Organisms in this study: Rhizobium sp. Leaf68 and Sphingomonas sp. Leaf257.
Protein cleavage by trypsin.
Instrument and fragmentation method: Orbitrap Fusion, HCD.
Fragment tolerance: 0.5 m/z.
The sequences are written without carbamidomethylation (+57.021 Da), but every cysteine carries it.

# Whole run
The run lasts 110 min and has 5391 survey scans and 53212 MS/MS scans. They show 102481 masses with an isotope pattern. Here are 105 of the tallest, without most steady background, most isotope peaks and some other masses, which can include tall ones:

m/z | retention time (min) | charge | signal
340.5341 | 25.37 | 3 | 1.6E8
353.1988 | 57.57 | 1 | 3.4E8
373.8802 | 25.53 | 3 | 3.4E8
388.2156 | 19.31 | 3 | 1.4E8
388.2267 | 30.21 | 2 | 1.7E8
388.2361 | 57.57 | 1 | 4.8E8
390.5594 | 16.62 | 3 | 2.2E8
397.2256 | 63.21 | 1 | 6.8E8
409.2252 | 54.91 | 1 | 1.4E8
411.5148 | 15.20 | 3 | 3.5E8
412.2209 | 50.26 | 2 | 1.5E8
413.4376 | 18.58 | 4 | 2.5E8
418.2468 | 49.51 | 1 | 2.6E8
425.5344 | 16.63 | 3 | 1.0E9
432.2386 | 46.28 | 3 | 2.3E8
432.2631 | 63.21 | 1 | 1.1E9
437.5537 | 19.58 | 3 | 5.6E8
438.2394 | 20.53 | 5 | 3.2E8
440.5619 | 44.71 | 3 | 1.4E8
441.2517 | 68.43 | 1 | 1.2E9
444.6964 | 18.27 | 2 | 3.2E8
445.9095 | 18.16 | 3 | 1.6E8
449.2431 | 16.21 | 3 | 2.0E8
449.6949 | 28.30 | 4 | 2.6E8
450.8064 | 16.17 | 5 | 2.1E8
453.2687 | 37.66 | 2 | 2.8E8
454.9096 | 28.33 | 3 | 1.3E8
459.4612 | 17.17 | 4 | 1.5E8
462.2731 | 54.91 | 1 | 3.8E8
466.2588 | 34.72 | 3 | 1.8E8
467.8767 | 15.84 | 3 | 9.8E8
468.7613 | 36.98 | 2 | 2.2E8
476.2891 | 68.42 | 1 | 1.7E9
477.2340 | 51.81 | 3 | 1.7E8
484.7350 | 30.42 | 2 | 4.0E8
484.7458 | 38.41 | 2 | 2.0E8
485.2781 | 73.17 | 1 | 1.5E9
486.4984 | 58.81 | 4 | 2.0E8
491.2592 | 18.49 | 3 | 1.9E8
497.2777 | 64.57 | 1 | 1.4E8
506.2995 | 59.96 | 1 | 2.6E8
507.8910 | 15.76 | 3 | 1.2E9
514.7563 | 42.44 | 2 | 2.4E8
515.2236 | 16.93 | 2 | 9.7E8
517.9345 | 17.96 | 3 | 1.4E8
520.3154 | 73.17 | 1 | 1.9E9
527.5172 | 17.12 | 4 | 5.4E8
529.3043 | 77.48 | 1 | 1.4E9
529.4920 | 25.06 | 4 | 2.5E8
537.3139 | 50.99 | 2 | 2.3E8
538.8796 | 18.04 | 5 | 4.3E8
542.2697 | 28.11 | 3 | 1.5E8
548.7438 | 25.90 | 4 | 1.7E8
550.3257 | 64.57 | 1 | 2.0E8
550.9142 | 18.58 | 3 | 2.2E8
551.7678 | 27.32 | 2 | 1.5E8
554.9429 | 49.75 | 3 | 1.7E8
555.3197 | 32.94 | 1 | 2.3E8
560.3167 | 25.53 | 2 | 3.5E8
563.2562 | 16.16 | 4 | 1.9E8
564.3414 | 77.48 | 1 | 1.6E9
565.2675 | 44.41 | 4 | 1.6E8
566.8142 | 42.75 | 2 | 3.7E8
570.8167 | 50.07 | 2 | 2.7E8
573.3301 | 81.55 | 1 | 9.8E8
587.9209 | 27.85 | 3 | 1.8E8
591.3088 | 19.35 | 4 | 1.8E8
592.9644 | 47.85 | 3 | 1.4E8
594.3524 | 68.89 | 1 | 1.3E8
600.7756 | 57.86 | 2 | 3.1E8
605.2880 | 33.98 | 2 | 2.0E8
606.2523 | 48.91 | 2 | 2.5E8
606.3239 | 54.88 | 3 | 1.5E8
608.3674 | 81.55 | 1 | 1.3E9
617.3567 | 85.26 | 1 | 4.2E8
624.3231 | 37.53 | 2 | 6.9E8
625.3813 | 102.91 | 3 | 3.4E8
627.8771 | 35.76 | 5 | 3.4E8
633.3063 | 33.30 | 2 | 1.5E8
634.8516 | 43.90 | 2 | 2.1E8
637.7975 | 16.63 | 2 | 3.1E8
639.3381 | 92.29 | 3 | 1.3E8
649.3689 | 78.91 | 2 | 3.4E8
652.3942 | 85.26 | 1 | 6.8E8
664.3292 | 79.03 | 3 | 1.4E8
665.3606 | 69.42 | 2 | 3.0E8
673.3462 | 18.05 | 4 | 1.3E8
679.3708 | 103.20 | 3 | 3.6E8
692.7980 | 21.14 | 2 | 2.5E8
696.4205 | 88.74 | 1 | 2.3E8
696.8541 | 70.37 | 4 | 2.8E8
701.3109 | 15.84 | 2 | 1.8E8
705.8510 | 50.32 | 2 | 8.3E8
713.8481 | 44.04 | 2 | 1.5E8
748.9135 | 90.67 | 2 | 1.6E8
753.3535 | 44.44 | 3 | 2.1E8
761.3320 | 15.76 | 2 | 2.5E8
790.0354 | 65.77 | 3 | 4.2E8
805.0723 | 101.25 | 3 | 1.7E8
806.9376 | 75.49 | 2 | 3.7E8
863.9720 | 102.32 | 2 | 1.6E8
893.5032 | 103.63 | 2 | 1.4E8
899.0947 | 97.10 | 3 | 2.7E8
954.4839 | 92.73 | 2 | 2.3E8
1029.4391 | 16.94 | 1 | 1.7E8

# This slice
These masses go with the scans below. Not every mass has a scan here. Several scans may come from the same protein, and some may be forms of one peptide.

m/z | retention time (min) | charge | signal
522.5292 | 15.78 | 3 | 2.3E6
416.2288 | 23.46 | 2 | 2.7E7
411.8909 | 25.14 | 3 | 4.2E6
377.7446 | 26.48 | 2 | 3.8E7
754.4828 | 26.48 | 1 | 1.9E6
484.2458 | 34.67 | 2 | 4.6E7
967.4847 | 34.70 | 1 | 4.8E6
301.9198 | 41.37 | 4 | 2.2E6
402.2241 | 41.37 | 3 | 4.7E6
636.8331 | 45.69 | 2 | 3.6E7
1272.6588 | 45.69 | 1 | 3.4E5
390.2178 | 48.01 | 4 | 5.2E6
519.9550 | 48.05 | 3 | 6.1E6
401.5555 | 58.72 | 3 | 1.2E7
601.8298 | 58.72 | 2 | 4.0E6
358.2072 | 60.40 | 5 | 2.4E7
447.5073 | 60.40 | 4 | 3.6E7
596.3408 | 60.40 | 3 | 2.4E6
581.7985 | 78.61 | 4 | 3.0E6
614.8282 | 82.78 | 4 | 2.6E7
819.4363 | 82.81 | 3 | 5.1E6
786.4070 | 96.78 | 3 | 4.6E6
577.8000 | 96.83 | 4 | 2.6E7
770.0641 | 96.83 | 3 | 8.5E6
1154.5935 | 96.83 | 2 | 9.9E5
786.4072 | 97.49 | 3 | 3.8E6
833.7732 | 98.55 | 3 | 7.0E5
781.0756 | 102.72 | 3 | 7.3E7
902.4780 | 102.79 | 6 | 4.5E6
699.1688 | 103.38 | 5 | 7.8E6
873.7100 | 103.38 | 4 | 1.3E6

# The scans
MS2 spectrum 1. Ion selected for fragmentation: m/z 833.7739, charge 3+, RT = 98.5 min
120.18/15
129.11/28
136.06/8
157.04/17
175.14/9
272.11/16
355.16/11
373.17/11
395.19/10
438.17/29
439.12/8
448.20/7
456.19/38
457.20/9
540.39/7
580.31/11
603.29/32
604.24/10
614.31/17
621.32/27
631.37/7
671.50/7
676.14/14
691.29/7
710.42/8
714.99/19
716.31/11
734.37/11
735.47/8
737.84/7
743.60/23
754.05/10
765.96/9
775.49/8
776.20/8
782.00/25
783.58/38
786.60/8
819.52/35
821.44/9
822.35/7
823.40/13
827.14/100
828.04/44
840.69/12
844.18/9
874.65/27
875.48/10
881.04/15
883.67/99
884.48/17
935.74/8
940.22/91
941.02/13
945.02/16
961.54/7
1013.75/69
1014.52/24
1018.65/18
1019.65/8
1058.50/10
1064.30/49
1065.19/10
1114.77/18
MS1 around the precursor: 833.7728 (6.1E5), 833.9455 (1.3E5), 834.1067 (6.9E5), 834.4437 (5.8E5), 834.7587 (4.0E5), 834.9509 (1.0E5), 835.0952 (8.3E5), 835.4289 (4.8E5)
Proposed peptides:
1. [Carbamyl]-IDTTFLISHRLPLEQAPEGYR	high
Explained peaks: 175.14 [y1], 395.19 [y3], 580.31 [y10++], 714.99 [y12++], 783.58 [y13++], 827.14 [y14++], 883.67 [y15++], 1013.75 [y17++], 676.14 [y17+++], 1064.30 [y18++], 1114.77 [y19++], 743.60 [y19+++], 782.00 [y20+++], 157.04 [b1], 272.11 [b2], 373.17 [b3], 734.37 [b6], 614.31 [b10++], 840.69 [b14++], 874.65 [y15-H2O++], 355.16 [b3-H2O], 456.19 [b4-H2O], 716.31 [b6-H2O], 710.42 [b12-H2O++], 129.11 [a1], 621.32 [y5 or b5], 940.22 [y16++ or b16++], 120.18 [immonium F], 136.06 [immonium Y], 457.20 [b4-H2O iso1]

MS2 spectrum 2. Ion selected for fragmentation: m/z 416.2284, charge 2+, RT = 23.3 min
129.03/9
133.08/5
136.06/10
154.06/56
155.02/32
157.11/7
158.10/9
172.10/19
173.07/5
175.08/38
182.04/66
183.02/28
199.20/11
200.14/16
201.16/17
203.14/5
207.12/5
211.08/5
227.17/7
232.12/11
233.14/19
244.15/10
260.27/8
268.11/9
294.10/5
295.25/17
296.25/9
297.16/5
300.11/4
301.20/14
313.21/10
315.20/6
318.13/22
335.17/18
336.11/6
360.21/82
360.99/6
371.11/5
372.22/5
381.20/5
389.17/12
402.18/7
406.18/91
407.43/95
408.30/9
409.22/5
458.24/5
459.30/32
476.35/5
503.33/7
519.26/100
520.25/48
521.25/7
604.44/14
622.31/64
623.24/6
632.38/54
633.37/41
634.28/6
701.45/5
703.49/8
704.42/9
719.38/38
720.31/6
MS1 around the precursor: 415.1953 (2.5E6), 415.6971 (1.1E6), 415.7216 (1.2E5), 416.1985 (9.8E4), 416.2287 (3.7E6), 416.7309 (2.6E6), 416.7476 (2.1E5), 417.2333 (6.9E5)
Proposed peptides:
1. QAIIACR	low
2. QAILACR	low
Explained peaks (first sequence): 175.08 [y1], 335.17 [y2], 406.18 [y3], 519.26 [y4], 260.27 [y4++], 632.38 [y5], 703.49 [y6], 200.14 [b2], 313.21 [b3], 157.11 [y1-H2O], 158.10 [y1-NH3], 318.13 [y2-NH3], 389.17 [y3-NH3], 182.04 [b2-H2O], 295.25 [b3-H2O], 172.10 [a2], 407.43 [parent-H2O++]

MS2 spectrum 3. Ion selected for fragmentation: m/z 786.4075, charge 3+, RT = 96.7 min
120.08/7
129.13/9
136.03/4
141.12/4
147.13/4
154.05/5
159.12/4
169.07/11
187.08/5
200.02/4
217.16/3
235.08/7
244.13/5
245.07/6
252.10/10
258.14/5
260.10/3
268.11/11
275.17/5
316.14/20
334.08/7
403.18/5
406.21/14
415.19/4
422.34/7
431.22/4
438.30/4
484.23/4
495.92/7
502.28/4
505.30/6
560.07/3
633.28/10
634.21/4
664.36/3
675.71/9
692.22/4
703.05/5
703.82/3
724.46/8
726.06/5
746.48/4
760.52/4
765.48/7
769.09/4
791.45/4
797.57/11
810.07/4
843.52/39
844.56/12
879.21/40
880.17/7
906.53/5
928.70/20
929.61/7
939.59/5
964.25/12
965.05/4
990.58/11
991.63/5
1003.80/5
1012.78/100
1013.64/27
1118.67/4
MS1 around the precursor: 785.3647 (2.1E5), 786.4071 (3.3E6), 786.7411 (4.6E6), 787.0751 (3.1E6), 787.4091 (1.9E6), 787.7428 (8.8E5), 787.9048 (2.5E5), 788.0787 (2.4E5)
Proposed peptides:
1. VSM[Oxidation]PAVYGGFVDKFPLGAVMQK	very high
Explained peaks: 147.13 [y1], 275.17 [y2], 406.21 [y3], 505.30 [y4], 633.28 [y6], 746.48 [y7], 843.52 [y8], 990.58 [y9], 1118.67 [y10], 769.09 [y14++], 879.21 [y16++], 928.70 [y17++], 964.25 [y18++], 1012.78 [y19++], 187.08 [b2], 334.08 [b3], 431.22 [b4], 502.28 [b5], 252.10 [b5++], 129.13 [y1-H2O], 258.14 [y2-NH3], 169.07 [b2-H2O], 316.14 [b3-H2O], 484.23 [b5-H2O], 159.12 [a2], 403.18 [a4], 797.57 [y15++ or b15-H2O++], 120.08 [immonium F], 136.03 [immonium Y], 634.21 [y6 iso1], 844.56 [y8 iso1], 991.63 [y9 iso1]

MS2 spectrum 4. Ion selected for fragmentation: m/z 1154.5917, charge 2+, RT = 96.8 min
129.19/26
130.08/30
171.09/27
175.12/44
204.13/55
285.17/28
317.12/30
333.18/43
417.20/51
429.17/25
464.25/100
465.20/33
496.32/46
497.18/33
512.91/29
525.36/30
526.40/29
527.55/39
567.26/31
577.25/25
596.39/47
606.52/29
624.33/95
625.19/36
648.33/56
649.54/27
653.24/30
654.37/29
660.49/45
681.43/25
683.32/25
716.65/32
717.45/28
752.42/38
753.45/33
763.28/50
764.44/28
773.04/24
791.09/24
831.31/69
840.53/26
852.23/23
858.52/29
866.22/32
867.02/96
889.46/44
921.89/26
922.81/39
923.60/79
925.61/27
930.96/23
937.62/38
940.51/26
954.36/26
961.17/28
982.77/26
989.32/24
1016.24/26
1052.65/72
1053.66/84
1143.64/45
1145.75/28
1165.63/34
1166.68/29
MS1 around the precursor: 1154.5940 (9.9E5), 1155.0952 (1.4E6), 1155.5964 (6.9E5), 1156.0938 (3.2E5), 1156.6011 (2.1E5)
Proposed peptides:
1. TGQTHVQHYLPGLLDAIMEGK	very high
Explained peaks: 204.13 [y2], 333.18 [y3], 464.25 [y4], 577.25 [y5], 648.33 [y6], 763.28 [y7], 1143.64 [y11], 961.17 [y17++], 525.36 [b5], 624.33 [b6], 752.42 [b7], 889.46 [b8], 1052.65 [b9], 1165.63 [b10], 660.49 [b12++], 129.19 [y1-H2O], 130.08 [y1-NH3], 858.52 [y8-H2O], 596.39 [a6], 1145.75 [parent-H2O++], 465.20 [y4 iso1], 625.19 [b6 iso1], 764.44 [y7 iso1], 1166.68 [b10 iso1]

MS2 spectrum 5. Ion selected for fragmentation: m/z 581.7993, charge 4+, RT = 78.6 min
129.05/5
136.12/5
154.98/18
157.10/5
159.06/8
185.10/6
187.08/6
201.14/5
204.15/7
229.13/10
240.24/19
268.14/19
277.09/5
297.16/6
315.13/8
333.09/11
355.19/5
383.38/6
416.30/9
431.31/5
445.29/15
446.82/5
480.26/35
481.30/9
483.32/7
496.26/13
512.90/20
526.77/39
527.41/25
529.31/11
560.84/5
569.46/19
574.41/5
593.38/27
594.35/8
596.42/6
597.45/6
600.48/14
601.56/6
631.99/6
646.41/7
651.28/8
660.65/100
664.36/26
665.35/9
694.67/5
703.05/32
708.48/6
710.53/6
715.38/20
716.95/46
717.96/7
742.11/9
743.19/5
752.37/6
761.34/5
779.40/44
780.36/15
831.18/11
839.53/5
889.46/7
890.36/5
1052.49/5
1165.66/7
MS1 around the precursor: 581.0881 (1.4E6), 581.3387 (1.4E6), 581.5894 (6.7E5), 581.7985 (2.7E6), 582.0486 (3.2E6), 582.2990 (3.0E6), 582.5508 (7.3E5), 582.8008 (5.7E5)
Against scan 4, the neutral mass is about 16.00 Da heavier. Recurring here: that scan's b7, b8, b9, b10, b12++ and y2. Shifted by that mass: that scan's y4 to 480.26, y5 to 593.38, y6 to 664.36, y7 to 779.40.
Proposed peptides:
1. TGQTHVQHYLPGLLDAIM[Oxidation]EGK	very high
Explained peaks: 204.15 [y2], 480.26 [y4], 593.38 [y5], 297.16 [y5++], 664.36 [y6], 779.40 [y7], 446.82 [y8++], 742.11 [y20+++], 159.06 [b2], 752.37 [b7], 889.46 [b8], 445.29 [b8++], 1052.49 [b9], 526.77 [b9++], 1165.66 [b10], 631.99 [b11++], 660.65 [b12++], 716.95 [b13++], 831.18 [b15++], 129.05 [y1-H2O], 187.08 [y2-NH3], 315.13 [y3-H2O], 761.34 [y7-H2O], 574.41 [b10-H2O++], 651.28 [b12-H2O++], 333.09 [y3 or y6++], 136.12 [immonium Y], 481.30 [y4 iso1], 594.35 [y5 iso1], 665.35 [y6 iso1], 780.36 [y7 iso1], 890.36 [b8 iso1]

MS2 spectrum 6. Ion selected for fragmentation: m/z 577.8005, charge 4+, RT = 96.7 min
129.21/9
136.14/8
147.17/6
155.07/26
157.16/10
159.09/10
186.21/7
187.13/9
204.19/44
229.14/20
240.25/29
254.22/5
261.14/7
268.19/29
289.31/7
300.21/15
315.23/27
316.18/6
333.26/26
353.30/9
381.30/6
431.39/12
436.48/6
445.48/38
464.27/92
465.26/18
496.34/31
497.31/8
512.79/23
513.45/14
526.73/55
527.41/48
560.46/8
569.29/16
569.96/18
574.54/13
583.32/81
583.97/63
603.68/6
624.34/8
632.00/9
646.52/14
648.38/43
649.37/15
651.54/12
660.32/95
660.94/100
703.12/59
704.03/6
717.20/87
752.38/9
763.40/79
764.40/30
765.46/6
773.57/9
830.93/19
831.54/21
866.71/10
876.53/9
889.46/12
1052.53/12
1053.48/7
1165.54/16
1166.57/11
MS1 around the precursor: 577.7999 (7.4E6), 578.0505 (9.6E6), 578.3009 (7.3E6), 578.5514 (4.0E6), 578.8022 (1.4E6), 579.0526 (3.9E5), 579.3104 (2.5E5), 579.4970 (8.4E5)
The same neutral mass as scan 4, at another charge and at about the same time. Recurring here: that scan's b9, b10, b12++, y2, y3, y4, y6 and y7.
Proposed peptides:
1. TGQTHVQHYLPGLLDAIMEGK	very high
Explained peaks: 147.17 [y1], 204.19 [y2], 333.26 [y3], 464.27 [y4], 289.31 [y5++], 648.38 [y6], 763.40 [y7], 876.53 [y8], 159.09 [b2], 624.34 [b6], 752.38 [b7], 889.46 [b8], 445.48 [b8++], 1052.53 [b9], 526.73 [b9++], 1165.54 [b10], 583.32 [b10++], 632.00 [b11++], 660.32 [b12++], 717.20 [b13++], 773.57 [b14++], 830.93 [b15++], 866.71 [b16++], 129.21 [y1-H2O], 186.21 [y2-H2O], 187.13 [y2-NH3], 315.23 [y3-H2O], 560.46 [y5-NH3], 574.54 [b10-H2O++], 651.54 [b12-H2O++], 136.14 [immonium Y], 465.26 [y4 iso1], 649.37 [y6 iso1], 764.40 [y7 iso1], 1053.48 [b9 iso1], 1166.57 [b10 iso1]

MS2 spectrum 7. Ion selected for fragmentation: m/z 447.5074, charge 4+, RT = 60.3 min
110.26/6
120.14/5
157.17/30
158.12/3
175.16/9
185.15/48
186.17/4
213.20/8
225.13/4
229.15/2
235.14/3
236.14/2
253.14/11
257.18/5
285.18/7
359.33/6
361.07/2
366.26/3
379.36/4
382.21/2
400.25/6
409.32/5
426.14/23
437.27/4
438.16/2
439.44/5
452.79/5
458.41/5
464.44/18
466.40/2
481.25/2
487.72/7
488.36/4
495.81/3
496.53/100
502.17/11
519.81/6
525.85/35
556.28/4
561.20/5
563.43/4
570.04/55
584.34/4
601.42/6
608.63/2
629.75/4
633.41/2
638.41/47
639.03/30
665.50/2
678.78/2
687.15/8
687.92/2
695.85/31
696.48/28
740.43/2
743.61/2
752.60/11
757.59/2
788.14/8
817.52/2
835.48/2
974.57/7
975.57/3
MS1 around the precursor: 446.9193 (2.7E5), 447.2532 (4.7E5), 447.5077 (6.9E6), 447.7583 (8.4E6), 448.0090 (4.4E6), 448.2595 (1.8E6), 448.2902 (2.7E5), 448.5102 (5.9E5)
Proposed peptides:
1. VIAIDHFPHRLELAR	very high
Explained peaks: 175.16 [y1], 359.33 [y3], 488.36 [y4], 601.42 [y5], 496.53 [y8++], 570.04 [y9++], 638.41 [y10++], 426.14 [y10+++], 695.85 [y11++], 464.44 [y11+++], 752.60 [y12++], 502.17 [y12+++], 788.14 [y13++], 525.85 [y13+++], 213.20 [b2], 157.17 [y1-H2O], 229.15 [y2-NH3], 584.34 [y5-NH3], 687.15 [y11-H2O++], 185.15 [a2], 110.26 [immonium H], 120.14 [immonium F]

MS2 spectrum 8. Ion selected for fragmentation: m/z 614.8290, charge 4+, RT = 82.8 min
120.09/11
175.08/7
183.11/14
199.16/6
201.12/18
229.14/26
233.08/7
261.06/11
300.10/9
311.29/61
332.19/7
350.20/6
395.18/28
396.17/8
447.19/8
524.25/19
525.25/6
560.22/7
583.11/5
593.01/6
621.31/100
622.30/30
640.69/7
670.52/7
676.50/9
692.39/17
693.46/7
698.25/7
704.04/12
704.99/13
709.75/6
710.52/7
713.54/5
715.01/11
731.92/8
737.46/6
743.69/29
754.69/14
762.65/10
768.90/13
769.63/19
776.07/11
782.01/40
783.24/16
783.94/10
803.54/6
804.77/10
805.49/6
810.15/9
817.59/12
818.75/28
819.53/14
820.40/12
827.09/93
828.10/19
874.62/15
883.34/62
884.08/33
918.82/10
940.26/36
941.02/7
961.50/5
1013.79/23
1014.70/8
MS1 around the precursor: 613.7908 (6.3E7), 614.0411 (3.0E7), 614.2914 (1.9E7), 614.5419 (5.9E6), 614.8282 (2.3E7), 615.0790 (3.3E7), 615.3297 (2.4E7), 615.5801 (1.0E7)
Against scan 1, this peptide measures about 43.01 Da lighter. Recurring here: scan 1's y1, y3, y12++, y14++, y17++, y19+++ and y20+++. Shifted by that mass, divided by the ion's charge: scan 1's b2 to 229.14, b10++ to 593.01.
Proposed peptides:
1. IDTTFLISHRLPLEQAPEGYR	very high
Explained peaks: 175.08 [y1], 395.18 [y3], 524.25 [y4], 621.31 [y5], 311.29 [y5++], 692.39 [y6], 820.40 [y7], 715.01 [y12++], 827.09 [y14++], 940.26 [y16++], 1013.79 [y17++], 709.75 [y18+++], 743.69 [y19+++], 782.01 [y20+++], 229.14 [b2], 593.01 [b10++], 754.69 [b13++], 918.82 [b16++], 560.22 [b5-H2O], 810.15 [b14-H2O++], 201.12 [a2], 883.34 [b15++ or y15++], 120.09 [immonium F], 396.17 [y3 iso1], 525.25 [y4 iso1], 622.30 [y5 iso1], 693.46 [y6 iso1]

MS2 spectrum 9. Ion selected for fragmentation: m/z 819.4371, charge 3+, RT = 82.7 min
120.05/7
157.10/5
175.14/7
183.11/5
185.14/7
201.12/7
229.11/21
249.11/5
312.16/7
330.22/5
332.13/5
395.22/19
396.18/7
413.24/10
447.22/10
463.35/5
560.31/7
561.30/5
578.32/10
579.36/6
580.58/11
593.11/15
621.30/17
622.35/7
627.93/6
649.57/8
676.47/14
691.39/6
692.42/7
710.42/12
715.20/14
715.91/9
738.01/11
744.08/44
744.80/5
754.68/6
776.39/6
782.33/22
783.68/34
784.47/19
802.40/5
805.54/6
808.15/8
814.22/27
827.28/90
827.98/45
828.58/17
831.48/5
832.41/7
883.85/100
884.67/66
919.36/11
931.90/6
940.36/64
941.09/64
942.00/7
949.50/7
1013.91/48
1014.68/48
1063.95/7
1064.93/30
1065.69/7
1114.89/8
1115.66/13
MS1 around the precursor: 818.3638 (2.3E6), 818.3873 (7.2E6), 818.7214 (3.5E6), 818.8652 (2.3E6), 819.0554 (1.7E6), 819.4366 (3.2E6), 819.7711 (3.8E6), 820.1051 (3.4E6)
Same neutral mass as scan 8, at another charge and at about the same time. Shared peaks include scan 8's y1, y3, y5, y6, y12++, y14++, y16++ and y17++.
Proposed peptides:
1. IDTTFLISHRLPLEQAPEGYR	very high
Explained peaks: 175.14 [y1], 395.22 [y3], 621.30 [y5], 692.42 [y6], 949.50 [y8], 580.58 [y10++], 715.20 [y12++], 783.68 [y13++], 827.28 [y14++], 883.85 [y15++], 940.36 [y16++], 1013.91 [y17++], 676.47 [y17+++], 1063.95 [y18++], 1114.89 [y19++], 229.11 [b2], 330.22 [b3], 578.32 [b5], 691.39 [b6], 593.11 [b10++], 649.57 [b11++], 754.68 [b13++], 157.10 [y1-H2O], 802.40 [y7-H2O], 627.93 [y11-H2O++], 312.16 [b3-H2O], 413.24 [b4-H2O], 560.31 [b5-H2O], 201.12 [a2], 120.05 [immonium F], 396.18 [y3 iso1], 622.35 [y5 iso1]

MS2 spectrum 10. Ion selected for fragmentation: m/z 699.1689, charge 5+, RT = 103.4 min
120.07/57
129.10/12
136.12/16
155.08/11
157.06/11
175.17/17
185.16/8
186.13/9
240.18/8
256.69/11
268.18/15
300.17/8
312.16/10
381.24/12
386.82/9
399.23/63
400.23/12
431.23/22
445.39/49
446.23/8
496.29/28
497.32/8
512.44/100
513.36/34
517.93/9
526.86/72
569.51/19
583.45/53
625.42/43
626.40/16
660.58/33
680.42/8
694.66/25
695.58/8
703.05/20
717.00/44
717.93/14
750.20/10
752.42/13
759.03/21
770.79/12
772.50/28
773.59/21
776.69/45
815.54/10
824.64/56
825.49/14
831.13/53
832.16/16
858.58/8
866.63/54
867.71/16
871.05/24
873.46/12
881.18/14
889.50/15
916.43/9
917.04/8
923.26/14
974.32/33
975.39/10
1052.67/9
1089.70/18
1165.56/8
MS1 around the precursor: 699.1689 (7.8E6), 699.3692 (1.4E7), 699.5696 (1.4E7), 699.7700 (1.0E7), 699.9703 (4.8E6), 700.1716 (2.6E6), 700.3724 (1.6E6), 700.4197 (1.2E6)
Compared with scan 6, this peptide measures about 1183.64 Da heavier. Recurring here: that scan's b9, b9++, b10, b10++, b12++, b13++, b15++ and b16++. Shifted by that mass, divided by the ion's charge: scan 6's y5++ to 881.18 (y15++ here).
Proposed peptides:
1. TGQTHVQHYLPGLLDAIMEGKIDTTFLISHR	very high
Explained peaks: 175.17 [y1], 312.16 [y2], 399.23 [y3], 512.44 [y4], 256.69 [y4++], 625.42 [y5], 772.50 [y6], 386.82 [y6++], 873.46 [y7], 1089.70 [y9], 694.66 [y12++], 759.03 [y13++], 824.64 [y14++], 881.18 [y15++], 916.43 [y16++], 974.32 [y17++], 776.69 [y21+++], 752.42 [b7], 889.50 [b8], 445.39 [b8++], 1052.67 [b9], 526.86 [b9++], 1165.56 [b10], 583.45 [b10++], 660.58 [b12++], 717.00 [b13++], 831.13 [b15++], 866.63 [b16++], 923.26 [b17++], 381.24 [y3-H2O], 157.06 [y1-H2O or y2++], 120.07 [immonium F], 136.12 [immonium Y], 400.23 [y3 iso1], 513.36 [y4 iso1], 626.40 [y5 iso1]

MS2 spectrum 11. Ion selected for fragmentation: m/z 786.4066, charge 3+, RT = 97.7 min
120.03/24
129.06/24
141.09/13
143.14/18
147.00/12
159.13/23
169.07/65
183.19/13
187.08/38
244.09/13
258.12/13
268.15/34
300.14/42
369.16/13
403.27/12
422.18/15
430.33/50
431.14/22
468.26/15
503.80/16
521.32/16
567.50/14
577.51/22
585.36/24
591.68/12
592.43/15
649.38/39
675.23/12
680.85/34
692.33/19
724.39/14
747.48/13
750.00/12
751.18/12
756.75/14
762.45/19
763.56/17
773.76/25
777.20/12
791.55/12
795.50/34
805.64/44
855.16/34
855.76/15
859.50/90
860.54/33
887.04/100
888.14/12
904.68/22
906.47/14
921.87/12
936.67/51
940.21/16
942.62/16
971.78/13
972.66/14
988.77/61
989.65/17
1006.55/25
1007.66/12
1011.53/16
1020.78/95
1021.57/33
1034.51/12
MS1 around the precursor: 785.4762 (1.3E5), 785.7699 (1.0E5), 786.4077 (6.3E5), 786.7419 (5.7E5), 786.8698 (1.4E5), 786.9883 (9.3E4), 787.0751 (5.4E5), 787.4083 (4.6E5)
Proposed peptides:
1. VSMPAVYGGFVDKFPLGAVM[Oxidation]QK	very high
Explained peaks: 147.00 [y1], 422.18 [y3], 521.32 [y4], 592.43 [y5], 649.38 [y6], 762.45 [y7], 859.50 [y8], 430.33 [y8++], 1006.55 [y9], 503.80 [y9++], 777.20 [y14++], 805.64 [y15++], 887.04 [y16++], 936.67 [y17++], 1020.78 [y19++], 680.85 [y19+++], 187.08 [b2], 585.36 [b6], 750.00 [b14++], 855.16 [b16++], 300.14 [b3-H2O], 468.26 [b5-H2O], 159.13 [a2], 120.03 [immonium F], 860.54 [y8 iso1], 1007.66 [y9 iso1]

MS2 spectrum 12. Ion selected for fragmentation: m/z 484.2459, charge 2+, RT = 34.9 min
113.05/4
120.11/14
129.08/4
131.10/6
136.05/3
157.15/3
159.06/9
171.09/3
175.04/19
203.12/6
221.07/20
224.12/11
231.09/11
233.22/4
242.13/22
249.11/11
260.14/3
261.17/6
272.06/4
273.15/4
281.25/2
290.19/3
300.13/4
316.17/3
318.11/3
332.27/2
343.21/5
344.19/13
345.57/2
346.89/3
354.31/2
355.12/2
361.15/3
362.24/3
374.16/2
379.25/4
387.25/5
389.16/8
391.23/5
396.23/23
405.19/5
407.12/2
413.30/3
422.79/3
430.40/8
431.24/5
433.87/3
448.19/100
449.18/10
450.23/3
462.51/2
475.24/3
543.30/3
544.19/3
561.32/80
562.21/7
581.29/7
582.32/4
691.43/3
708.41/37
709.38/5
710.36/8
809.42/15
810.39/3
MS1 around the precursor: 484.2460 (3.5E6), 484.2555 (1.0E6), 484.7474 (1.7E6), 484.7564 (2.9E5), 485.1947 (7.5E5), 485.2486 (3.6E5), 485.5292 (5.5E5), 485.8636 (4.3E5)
Proposed peptides:
1. ASTFLGTDR	very high
Explained peaks: 175.04 [y1], 290.19 [y2], 391.23 [y3], 448.19 [y4], 561.32 [y5], 708.41 [y6], 809.42 [y7], 159.06 [b2], 260.14 [b3], 407.12 [b4], 157.15 [y1-H2O], 273.15 [y2-NH3], 374.16 [y3-NH3], 543.30 [y5-H2O], 691.43 [y6-NH3], 396.23 [y7-H2O++], 242.13 [b3-H2O], 389.16 [b4-H2O], 131.10 [a2], 120.11 [immonium F], 449.18 [y4 iso1], 562.21 [y5 iso1], 709.38 [y6 iso1], 810.39 [y7 iso1]

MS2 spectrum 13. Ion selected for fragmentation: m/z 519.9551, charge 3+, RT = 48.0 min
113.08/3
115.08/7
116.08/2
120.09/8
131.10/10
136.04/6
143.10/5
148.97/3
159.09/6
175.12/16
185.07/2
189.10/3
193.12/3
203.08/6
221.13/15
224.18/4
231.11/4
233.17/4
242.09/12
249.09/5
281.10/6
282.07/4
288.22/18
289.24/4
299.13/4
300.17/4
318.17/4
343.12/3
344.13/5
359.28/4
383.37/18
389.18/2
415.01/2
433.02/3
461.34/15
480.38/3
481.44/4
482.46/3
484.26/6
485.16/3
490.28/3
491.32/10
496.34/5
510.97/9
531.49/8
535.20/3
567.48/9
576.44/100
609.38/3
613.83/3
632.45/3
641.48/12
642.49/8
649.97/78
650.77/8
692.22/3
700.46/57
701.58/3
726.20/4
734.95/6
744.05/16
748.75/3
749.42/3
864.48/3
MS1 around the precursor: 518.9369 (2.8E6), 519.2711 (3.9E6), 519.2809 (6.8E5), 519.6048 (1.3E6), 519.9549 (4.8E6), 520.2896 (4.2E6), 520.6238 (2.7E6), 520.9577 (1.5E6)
Proposed peptides:
1. ASTFLGTDRIHAIR	very high
Explained peaks: 175.12 [y1], 288.22 [y2], 359.28 [y3], 496.34 [y4], 609.38 [y5], 383.37 [y6++], 491.32 [y8++], 576.44 [y10++], 649.97 [y11++], 700.46 [y12++], 744.05 [y13++], 159.09 [b2], 510.97 [y9-H2O++], 567.48 [y10-H2O++], 242.09 [b3-H2O], 131.10 [a2], 120.09 [immonium F]

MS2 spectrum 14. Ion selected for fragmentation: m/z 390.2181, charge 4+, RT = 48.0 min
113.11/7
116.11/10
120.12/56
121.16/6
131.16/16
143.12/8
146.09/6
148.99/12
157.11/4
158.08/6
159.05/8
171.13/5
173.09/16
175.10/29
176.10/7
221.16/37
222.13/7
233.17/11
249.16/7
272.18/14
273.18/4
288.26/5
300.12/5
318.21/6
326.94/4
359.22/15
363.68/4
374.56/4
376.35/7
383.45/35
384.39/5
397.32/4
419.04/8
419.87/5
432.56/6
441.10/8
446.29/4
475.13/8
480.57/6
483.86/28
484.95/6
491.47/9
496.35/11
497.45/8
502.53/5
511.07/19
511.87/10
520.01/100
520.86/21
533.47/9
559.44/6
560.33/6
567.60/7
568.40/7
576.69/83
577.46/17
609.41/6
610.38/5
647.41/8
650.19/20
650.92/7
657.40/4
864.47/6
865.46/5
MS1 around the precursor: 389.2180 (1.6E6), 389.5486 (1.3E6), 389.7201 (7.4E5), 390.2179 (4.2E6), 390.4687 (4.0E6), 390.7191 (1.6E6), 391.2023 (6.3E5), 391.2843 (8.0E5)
Same neutral mass as scan 13, in a different charge state and at about the same time. The peaks in common include scan 13's y2, y3, y4, y5, y6++, y8++, y10++ and y11++.
Proposed peptides:
1. ASTFLGTDRIHAIR	very high
Explained peaks: 175.10 [y1], 288.26 [y2], 359.22 [y3], 496.35 [y4], 609.41 [y5], 383.45 [y6++], 441.10 [y7++], 491.47 [y8++], 520.01 [y9++], 576.69 [y10++], 650.19 [y11++], 159.05 [b2], 397.32 [b8++], 157.11 [y1-H2O], 158.08 [y1-NH3], 131.16 [a2], 120.12 [immonium F]

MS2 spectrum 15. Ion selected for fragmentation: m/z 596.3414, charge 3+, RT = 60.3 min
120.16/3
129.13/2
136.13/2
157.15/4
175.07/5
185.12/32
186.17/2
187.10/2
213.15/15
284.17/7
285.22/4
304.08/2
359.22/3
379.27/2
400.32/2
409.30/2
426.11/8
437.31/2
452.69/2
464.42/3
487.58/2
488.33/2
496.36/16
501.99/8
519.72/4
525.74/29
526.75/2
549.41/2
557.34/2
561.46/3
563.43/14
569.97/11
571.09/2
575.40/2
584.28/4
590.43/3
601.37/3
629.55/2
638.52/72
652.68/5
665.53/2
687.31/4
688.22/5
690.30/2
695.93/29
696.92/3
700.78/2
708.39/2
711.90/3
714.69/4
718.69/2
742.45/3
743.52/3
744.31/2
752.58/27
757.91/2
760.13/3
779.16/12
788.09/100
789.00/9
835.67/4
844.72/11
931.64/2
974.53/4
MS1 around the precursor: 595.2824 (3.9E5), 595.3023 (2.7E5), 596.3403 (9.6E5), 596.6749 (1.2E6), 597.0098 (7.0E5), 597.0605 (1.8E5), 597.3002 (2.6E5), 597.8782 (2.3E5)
Same neutral mass as scan 7, at another charge and at about the same time. Shared peaks include scan 7's y9++, y10++, y10+++, y11++, y12++, y12+++, y13++ and y13+++.
Proposed peptides:
1. VIAIDHFPHRLELAR	very high
Explained peaks: 175.07 [y1], 359.22 [y3], 601.37 [y5], 496.36 [y8++], 569.97 [y9++], 638.52 [y10++], 426.11 [y10+++], 695.93 [y11++], 752.58 [y12++], 501.99 [y12+++], 788.09 [y13++], 525.74 [y13+++], 844.72 [y14++], 563.43 [y14+++], 213.15 [b2], 284.17 [b3], 157.15 [y1-H2O], 584.28 [y5-NH3], 779.16 [y13-H2O++], 185.12 [a2], 590.43 [parent-H2O+++], 120.16 [immonium F]

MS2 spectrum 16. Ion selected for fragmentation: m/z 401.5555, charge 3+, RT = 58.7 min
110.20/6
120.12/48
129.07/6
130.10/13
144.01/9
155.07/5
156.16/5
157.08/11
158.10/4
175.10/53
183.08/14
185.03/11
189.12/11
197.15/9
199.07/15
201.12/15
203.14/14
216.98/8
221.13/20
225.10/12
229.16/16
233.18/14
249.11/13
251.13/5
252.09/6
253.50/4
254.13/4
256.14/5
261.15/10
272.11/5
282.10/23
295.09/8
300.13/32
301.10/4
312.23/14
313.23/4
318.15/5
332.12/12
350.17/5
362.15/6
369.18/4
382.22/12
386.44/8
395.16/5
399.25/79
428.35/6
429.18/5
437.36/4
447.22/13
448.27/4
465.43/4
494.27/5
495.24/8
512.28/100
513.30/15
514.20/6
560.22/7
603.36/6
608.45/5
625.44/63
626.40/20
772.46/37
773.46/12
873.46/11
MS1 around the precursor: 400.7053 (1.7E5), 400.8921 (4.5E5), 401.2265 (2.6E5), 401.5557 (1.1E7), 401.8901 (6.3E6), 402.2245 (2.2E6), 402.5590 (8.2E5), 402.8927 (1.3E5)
Relative to scan 10, the neutral mass is about 2289.16 Da lighter. Recurring here: scan 10's y1, y2, y3, y4, y5 and y6.
Proposed peptides:
1. IDTTFLISHR	very high
Explained peaks: 175.10 [y1], 312.23 [y2], 399.25 [y3], 512.28 [y4], 625.44 [y5], 772.46 [y6], 229.16 [b2], 382.22 [y3-NH3], 494.27 [y4-H2O], 495.24 [y4-NH3], 201.12 [a2], 157.08 [y1-H2O or y2++], 873.46 [y7 or b8-H2O], 110.20 [immonium H], 120.12 [immonium F], 513.30 [y4 iso1], 626.40 [y5 iso1], 773.46 [y6 iso1]

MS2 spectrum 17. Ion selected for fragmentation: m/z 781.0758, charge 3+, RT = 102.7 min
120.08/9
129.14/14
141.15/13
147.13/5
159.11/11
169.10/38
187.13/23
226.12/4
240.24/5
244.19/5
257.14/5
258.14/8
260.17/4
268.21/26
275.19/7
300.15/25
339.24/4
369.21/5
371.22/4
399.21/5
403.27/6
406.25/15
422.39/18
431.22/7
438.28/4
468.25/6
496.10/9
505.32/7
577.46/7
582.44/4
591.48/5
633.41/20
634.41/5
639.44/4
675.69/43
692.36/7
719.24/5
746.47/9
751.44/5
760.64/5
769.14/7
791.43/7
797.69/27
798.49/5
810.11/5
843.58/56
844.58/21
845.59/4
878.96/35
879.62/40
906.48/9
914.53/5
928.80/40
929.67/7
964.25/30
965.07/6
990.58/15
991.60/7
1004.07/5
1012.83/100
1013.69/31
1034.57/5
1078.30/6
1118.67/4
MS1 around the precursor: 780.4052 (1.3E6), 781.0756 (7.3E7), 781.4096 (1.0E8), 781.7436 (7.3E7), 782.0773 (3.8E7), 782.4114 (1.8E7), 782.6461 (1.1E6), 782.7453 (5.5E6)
Relative to scan 11, the neutral mass is about 15.99 Da lighter. The peaks in common include that scan's b2 and y1. Shifted by that mass: scan 11's y3 to 406.25, y4 to 505.32, y6 to 633.41, y7 to 746.47, y8 to 843.58.
Proposed peptides:
1. VSMPAVYGGFVDKFPLGAVMQK	very high
Explained peaks: 147.13 [y1], 275.19 [y2], 406.25 [y3], 505.32 [y4], 633.41 [y6], 746.47 [y7], 843.58 [y8], 422.39 [y8++], 990.58 [y9], 496.10 [y9++], 1118.67 [y10], 769.14 [y14++], 797.69 [y15++], 878.96 [y16++], 928.80 [y17++], 964.25 [y18++], 1012.83 [y19++], 675.69 [y19+++], 1078.30 [y20++], 187.13 [b2], 129.14 [y1-H2O], 258.14 [y2-NH3], 169.10 [b2-H2O], 300.15 [b3-H2O], 468.25 [b5-H2O], 159.11 [a2], 120.08 [immonium F], 634.41 [y6 iso1], 844.58 [y8 iso1]

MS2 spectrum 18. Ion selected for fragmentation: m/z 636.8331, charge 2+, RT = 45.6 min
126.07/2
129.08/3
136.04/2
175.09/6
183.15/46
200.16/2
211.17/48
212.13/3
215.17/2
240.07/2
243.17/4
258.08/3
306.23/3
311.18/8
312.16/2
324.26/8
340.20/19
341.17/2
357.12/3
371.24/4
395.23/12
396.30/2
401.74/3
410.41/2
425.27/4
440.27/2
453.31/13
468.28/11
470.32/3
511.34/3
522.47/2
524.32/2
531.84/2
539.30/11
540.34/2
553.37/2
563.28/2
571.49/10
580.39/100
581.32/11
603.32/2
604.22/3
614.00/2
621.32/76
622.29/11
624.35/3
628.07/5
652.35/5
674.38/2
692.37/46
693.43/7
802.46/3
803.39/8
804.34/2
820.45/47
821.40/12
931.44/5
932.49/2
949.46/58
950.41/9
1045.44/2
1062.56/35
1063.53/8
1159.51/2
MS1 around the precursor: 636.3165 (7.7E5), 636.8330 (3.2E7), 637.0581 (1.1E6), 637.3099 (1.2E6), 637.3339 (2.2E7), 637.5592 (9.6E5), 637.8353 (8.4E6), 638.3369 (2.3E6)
Compared with scan 8, this peptide measures about 1183.64 Da lighter. The peaks in common include that scan's y1, y3, y4, y5, y5++, y6 and y7.
Proposed peptides:
1. LPLEQAPEGYR	very high
Explained peaks: 175.09 [y1], 395.23 [y3], 524.32 [y4], 621.32 [y5], 311.18 [y5++], 692.37 [y6], 820.45 [y7], 949.46 [y8], 1062.56 [y9], 531.84 [y9++], 1159.51 [y10], 580.39 [y10++], 211.17 [b2], 324.26 [b3], 453.31 [b4], 652.35 [b6], 603.32 [y5-H2O], 604.22 [y5-NH3], 674.38 [y6-H2O], 802.46 [y7-H2O], 803.39 [y7-NH3], 401.74 [y7-H2O++], 931.44 [y8-H2O], 571.49 [y10-H2O++], 306.23 [b3-H2O], 563.28 [b5-H2O], 183.15 [a2], 425.27 [a4], 553.37 [a5], 624.35 [a6], 628.07 [parent-H2O++], 136.04 [immonium Y], 396.30 [y3 iso1], 622.29 [y5 iso1], 693.43 [y6 iso1], 804.34 [y7-NH3 iso1], 821.40 [y7 iso1], 950.41 [y8 iso1], 1063.53 [y9 iso1]

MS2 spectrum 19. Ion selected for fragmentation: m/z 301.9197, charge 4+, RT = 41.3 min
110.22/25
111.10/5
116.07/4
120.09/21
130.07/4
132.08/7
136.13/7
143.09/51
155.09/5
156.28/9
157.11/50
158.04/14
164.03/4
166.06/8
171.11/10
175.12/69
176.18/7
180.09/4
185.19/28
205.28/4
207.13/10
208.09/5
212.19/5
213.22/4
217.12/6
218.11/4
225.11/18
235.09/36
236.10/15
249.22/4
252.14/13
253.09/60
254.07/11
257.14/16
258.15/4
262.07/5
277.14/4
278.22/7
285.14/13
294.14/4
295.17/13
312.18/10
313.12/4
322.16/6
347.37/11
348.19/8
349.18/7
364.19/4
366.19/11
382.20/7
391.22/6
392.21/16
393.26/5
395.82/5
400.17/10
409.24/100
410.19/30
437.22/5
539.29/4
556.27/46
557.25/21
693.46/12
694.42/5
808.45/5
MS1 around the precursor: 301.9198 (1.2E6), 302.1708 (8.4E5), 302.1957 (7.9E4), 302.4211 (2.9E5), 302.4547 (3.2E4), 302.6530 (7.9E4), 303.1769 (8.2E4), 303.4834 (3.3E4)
Proposed peptides:
1. VIAIDHFPHR	very high
Explained peaks: 175.12 [y1], 312.18 [y2], 409.24 [y3], 556.27 [y4], 693.46 [y5], 347.37 [y5++], 808.45 [y6], 257.14 [b5++], 157.11 [y1-H2O], 294.14 [y2-H2O], 295.17 [y2-NH3], 391.22 [y3-H2O], 392.21 [y3-NH3], 539.29 [y4-NH3], 185.19 [a2], 110.22 [immonium H], 120.09 [immonium F], 393.26 [y3-NH3 iso1], 410.19 [y3 iso1], 557.25 [y4 iso1], 694.42 [y5 iso1]

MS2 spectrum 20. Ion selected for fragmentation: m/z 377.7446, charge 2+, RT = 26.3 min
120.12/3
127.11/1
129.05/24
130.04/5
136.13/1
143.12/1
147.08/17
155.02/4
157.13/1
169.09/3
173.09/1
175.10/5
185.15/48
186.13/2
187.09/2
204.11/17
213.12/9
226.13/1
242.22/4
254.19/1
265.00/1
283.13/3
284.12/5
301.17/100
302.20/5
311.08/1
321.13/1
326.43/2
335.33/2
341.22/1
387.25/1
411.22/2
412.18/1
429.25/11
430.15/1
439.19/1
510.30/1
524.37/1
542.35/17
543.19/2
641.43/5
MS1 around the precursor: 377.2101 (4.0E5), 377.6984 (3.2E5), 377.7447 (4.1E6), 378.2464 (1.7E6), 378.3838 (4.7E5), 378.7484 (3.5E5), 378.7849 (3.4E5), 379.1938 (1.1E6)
Proposed peptides:
1. IVLKPGQ	very high
Explained peaks: 147.08 [y1], 204.11 [y2], 301.17 [y3], 429.25 [y4], 542.35 [y5], 641.43 [y6], 213.12 [b2], 129.05 [y1-H2O], 283.13 [y3-H2O], 284.12 [y3-NH3], 185.15 [a2], 430.15 [y4 iso1], 543.19 [y5 iso1]

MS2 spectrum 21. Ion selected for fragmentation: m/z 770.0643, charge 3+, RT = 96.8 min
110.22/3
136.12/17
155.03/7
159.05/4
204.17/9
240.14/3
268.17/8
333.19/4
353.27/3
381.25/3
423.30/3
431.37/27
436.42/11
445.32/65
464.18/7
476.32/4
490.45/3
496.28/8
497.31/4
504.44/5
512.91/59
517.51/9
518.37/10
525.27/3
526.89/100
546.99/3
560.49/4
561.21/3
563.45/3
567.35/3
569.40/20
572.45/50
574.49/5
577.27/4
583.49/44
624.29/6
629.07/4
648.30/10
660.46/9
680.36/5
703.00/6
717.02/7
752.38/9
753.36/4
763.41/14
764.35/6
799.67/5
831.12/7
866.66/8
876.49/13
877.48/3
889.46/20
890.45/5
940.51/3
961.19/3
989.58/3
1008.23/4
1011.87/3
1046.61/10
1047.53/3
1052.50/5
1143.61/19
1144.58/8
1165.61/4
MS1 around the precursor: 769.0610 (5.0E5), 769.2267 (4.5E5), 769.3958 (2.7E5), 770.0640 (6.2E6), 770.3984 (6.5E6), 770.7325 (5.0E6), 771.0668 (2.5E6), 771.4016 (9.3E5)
Same neutral mass as scan 6, at another charge and at about the same time. Recurring here: scan 6's b15++, b16++, y2, y3, y4, y6, y7 and y8.
Proposed peptides:
1. TGQTHVQHYLPGLLDAIMEGK	very high
Explained peaks: 204.17 [y2], 333.19 [y3], 464.18 [y4], 577.27 [y5], 648.30 [y6], 763.41 [y7], 876.49 [y8], 989.58 [y9], 1046.61 [y10], 1143.61 [y11], 572.45 [y11++], 629.07 [y12++], 961.19 [y17++], 159.05 [b2], 525.27 [b5], 624.29 [b6], 752.38 [b7], 889.46 [b8], 445.32 [b8++], 1052.50 [b9], 526.89 [b9++], 1165.61 [b10], 583.49 [b10++], 660.46 [b12++], 717.02 [b13++], 831.12 [b15++], 866.66 [b16++], 436.42 [b8-H2O++], 110.22 [immonium H], 136.12 [immonium Y], 753.36 [b7 iso1], 764.35 [y7 iso1], 877.48 [y8 iso1], 890.45 [b8 iso1], 1047.53 [y10 iso1], 1144.58 [y11 iso1]

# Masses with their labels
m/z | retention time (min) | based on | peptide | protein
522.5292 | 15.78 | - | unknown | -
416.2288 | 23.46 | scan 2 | QAIIACR (I or L uncertain) | Glutathione-dependent formaldehyde dehydrogenase (A0ABU5LLC0)
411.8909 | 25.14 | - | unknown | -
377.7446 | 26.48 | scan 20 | IVLKPGQ | Glutathione-dependent formaldehyde dehydrogenase (A0ABU5LLC0)
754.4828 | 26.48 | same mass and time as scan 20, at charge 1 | IVLKPGQ | Glutathione-dependent formaldehyde dehydrogenase (A0ABU5LLC0)
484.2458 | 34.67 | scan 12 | ASTFLGTDR | Glutathione-dependent formaldehyde dehydrogenase (A0ABU5LLC0)
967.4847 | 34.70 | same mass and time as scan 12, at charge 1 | ASTFLGTDR | Glutathione-dependent formaldehyde dehydrogenase (A0ABU5LLC0)
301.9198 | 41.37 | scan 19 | VIAIDHFPHR | Glutathione-dependent formaldehyde dehydrogenase (A0ABU5LLC0)
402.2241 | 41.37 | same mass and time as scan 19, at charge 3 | VIAIDHFPHR | Glutathione-dependent formaldehyde dehydrogenase (A0ABU5LLC0)
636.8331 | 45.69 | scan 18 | LPLEQAPEGYR | Glutathione-dependent formaldehyde dehydrogenase (A0ABU5LLC0)
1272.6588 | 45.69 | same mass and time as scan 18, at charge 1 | LPLEQAPEGYR | Glutathione-dependent formaldehyde dehydrogenase (A0ABU5LLC0)
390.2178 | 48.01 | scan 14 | ASTFLGTDRIHAIR | Glutathione-dependent formaldehyde dehydrogenase (A0ABU5LLC0)
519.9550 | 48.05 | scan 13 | ASTFLGTDRIHAIR | Glutathione-dependent formaldehyde dehydrogenase (A0ABU5LLC0)
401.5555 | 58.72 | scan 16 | IDTTFLISHR | Glutathione-dependent formaldehyde dehydrogenase (A0ABU5LLC0)
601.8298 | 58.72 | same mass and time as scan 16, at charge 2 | IDTTFLISHR | Glutathione-dependent formaldehyde dehydrogenase (A0ABU5LLC0)
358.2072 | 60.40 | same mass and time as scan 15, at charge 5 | VIAIDHFPHRLELAR | Glutathione-dependent formaldehyde dehydrogenase (A0ABU5LLC0)
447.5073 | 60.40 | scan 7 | VIAIDHFPHRLELAR | Glutathione-dependent formaldehyde dehydrogenase (A0ABU5LLC0)
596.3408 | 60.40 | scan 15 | VIAIDHFPHRLELAR | Glutathione-dependent formaldehyde dehydrogenase (A0ABU5LLC0)
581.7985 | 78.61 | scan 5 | TGQTHVQHYLPGLLDAIM[Oxidation]EGK | Glutathione-dependent formaldehyde dehydrogenase (A0ABU5LLC0)
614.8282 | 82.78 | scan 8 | IDTTFLISHRLPLEQAPEGYR | Glutathione-dependent formaldehyde dehydrogenase (A0ABU5LLC0)
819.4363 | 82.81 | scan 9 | IDTTFLISHRLPLEQAPEGYR | Glutathione-dependent formaldehyde dehydrogenase (A0ABU5LLC0)
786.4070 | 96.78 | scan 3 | VSM[Oxidation]PAVYGGFVDKFPLGAVMQK | Glutathione-dependent formaldehyde dehydrogenase (A0ABU5LLC0)
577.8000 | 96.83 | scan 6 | TGQTHVQHYLPGLLDAIMEGK | Glutathione-dependent formaldehyde dehydrogenase (A0ABU5LLC0)
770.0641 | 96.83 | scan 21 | TGQTHVQHYLPGLLDAIMEGK | Glutathione-dependent formaldehyde dehydrogenase (A0ABU5LLC0)
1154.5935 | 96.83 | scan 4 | TGQTHVQHYLPGLLDAIMEGK | Glutathione-dependent formaldehyde dehydrogenase (A0ABU5LLC0)
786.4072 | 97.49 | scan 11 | VSMPAVYGGFVDKFPLGAVM[Oxidation]QK | Glutathione-dependent formaldehyde dehydrogenase (A0ABU5LLC0)
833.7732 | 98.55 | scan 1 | [Carbamyl]-IDTTFLISHRLPLEQAPEGYR | Glutathione-dependent formaldehyde dehydrogenase (A0ABU5LLC0)
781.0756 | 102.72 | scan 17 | VSMPAVYGGFVDKFPLGAVMQK | Glutathione-dependent formaldehyde dehydrogenase (A0ABU5LLC0)
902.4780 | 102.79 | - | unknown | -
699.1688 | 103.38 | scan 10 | TGQTHVQHYLPGLLDAIMEGKIDTTFLISHR | Glutathione-dependent formaldehyde dehydrogenase (A0ABU5LLC0)
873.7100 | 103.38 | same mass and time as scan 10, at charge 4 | TGQTHVQHYLPGLLDAIMEGKIDTTFLISHR | Glutathione-dependent formaldehyde dehydrogenase (A0ABU5LLC0)

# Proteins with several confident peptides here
- Scans 1, 2, 3, 4, 5, 6, 7, 8, 9, 10, 11, 12, 13, 14, 15, 16, 17, 18, 19, 20 and 21: 12 peptides of Glutathione-dependent formaldehyde dehydrogenase (N4G62_01635, A0ABU5LLC0, Sphingomonas sanguinis). These scans cover residues 214-228, 280-300, 305-326, 332-373 and 385-391 of its 391 residues.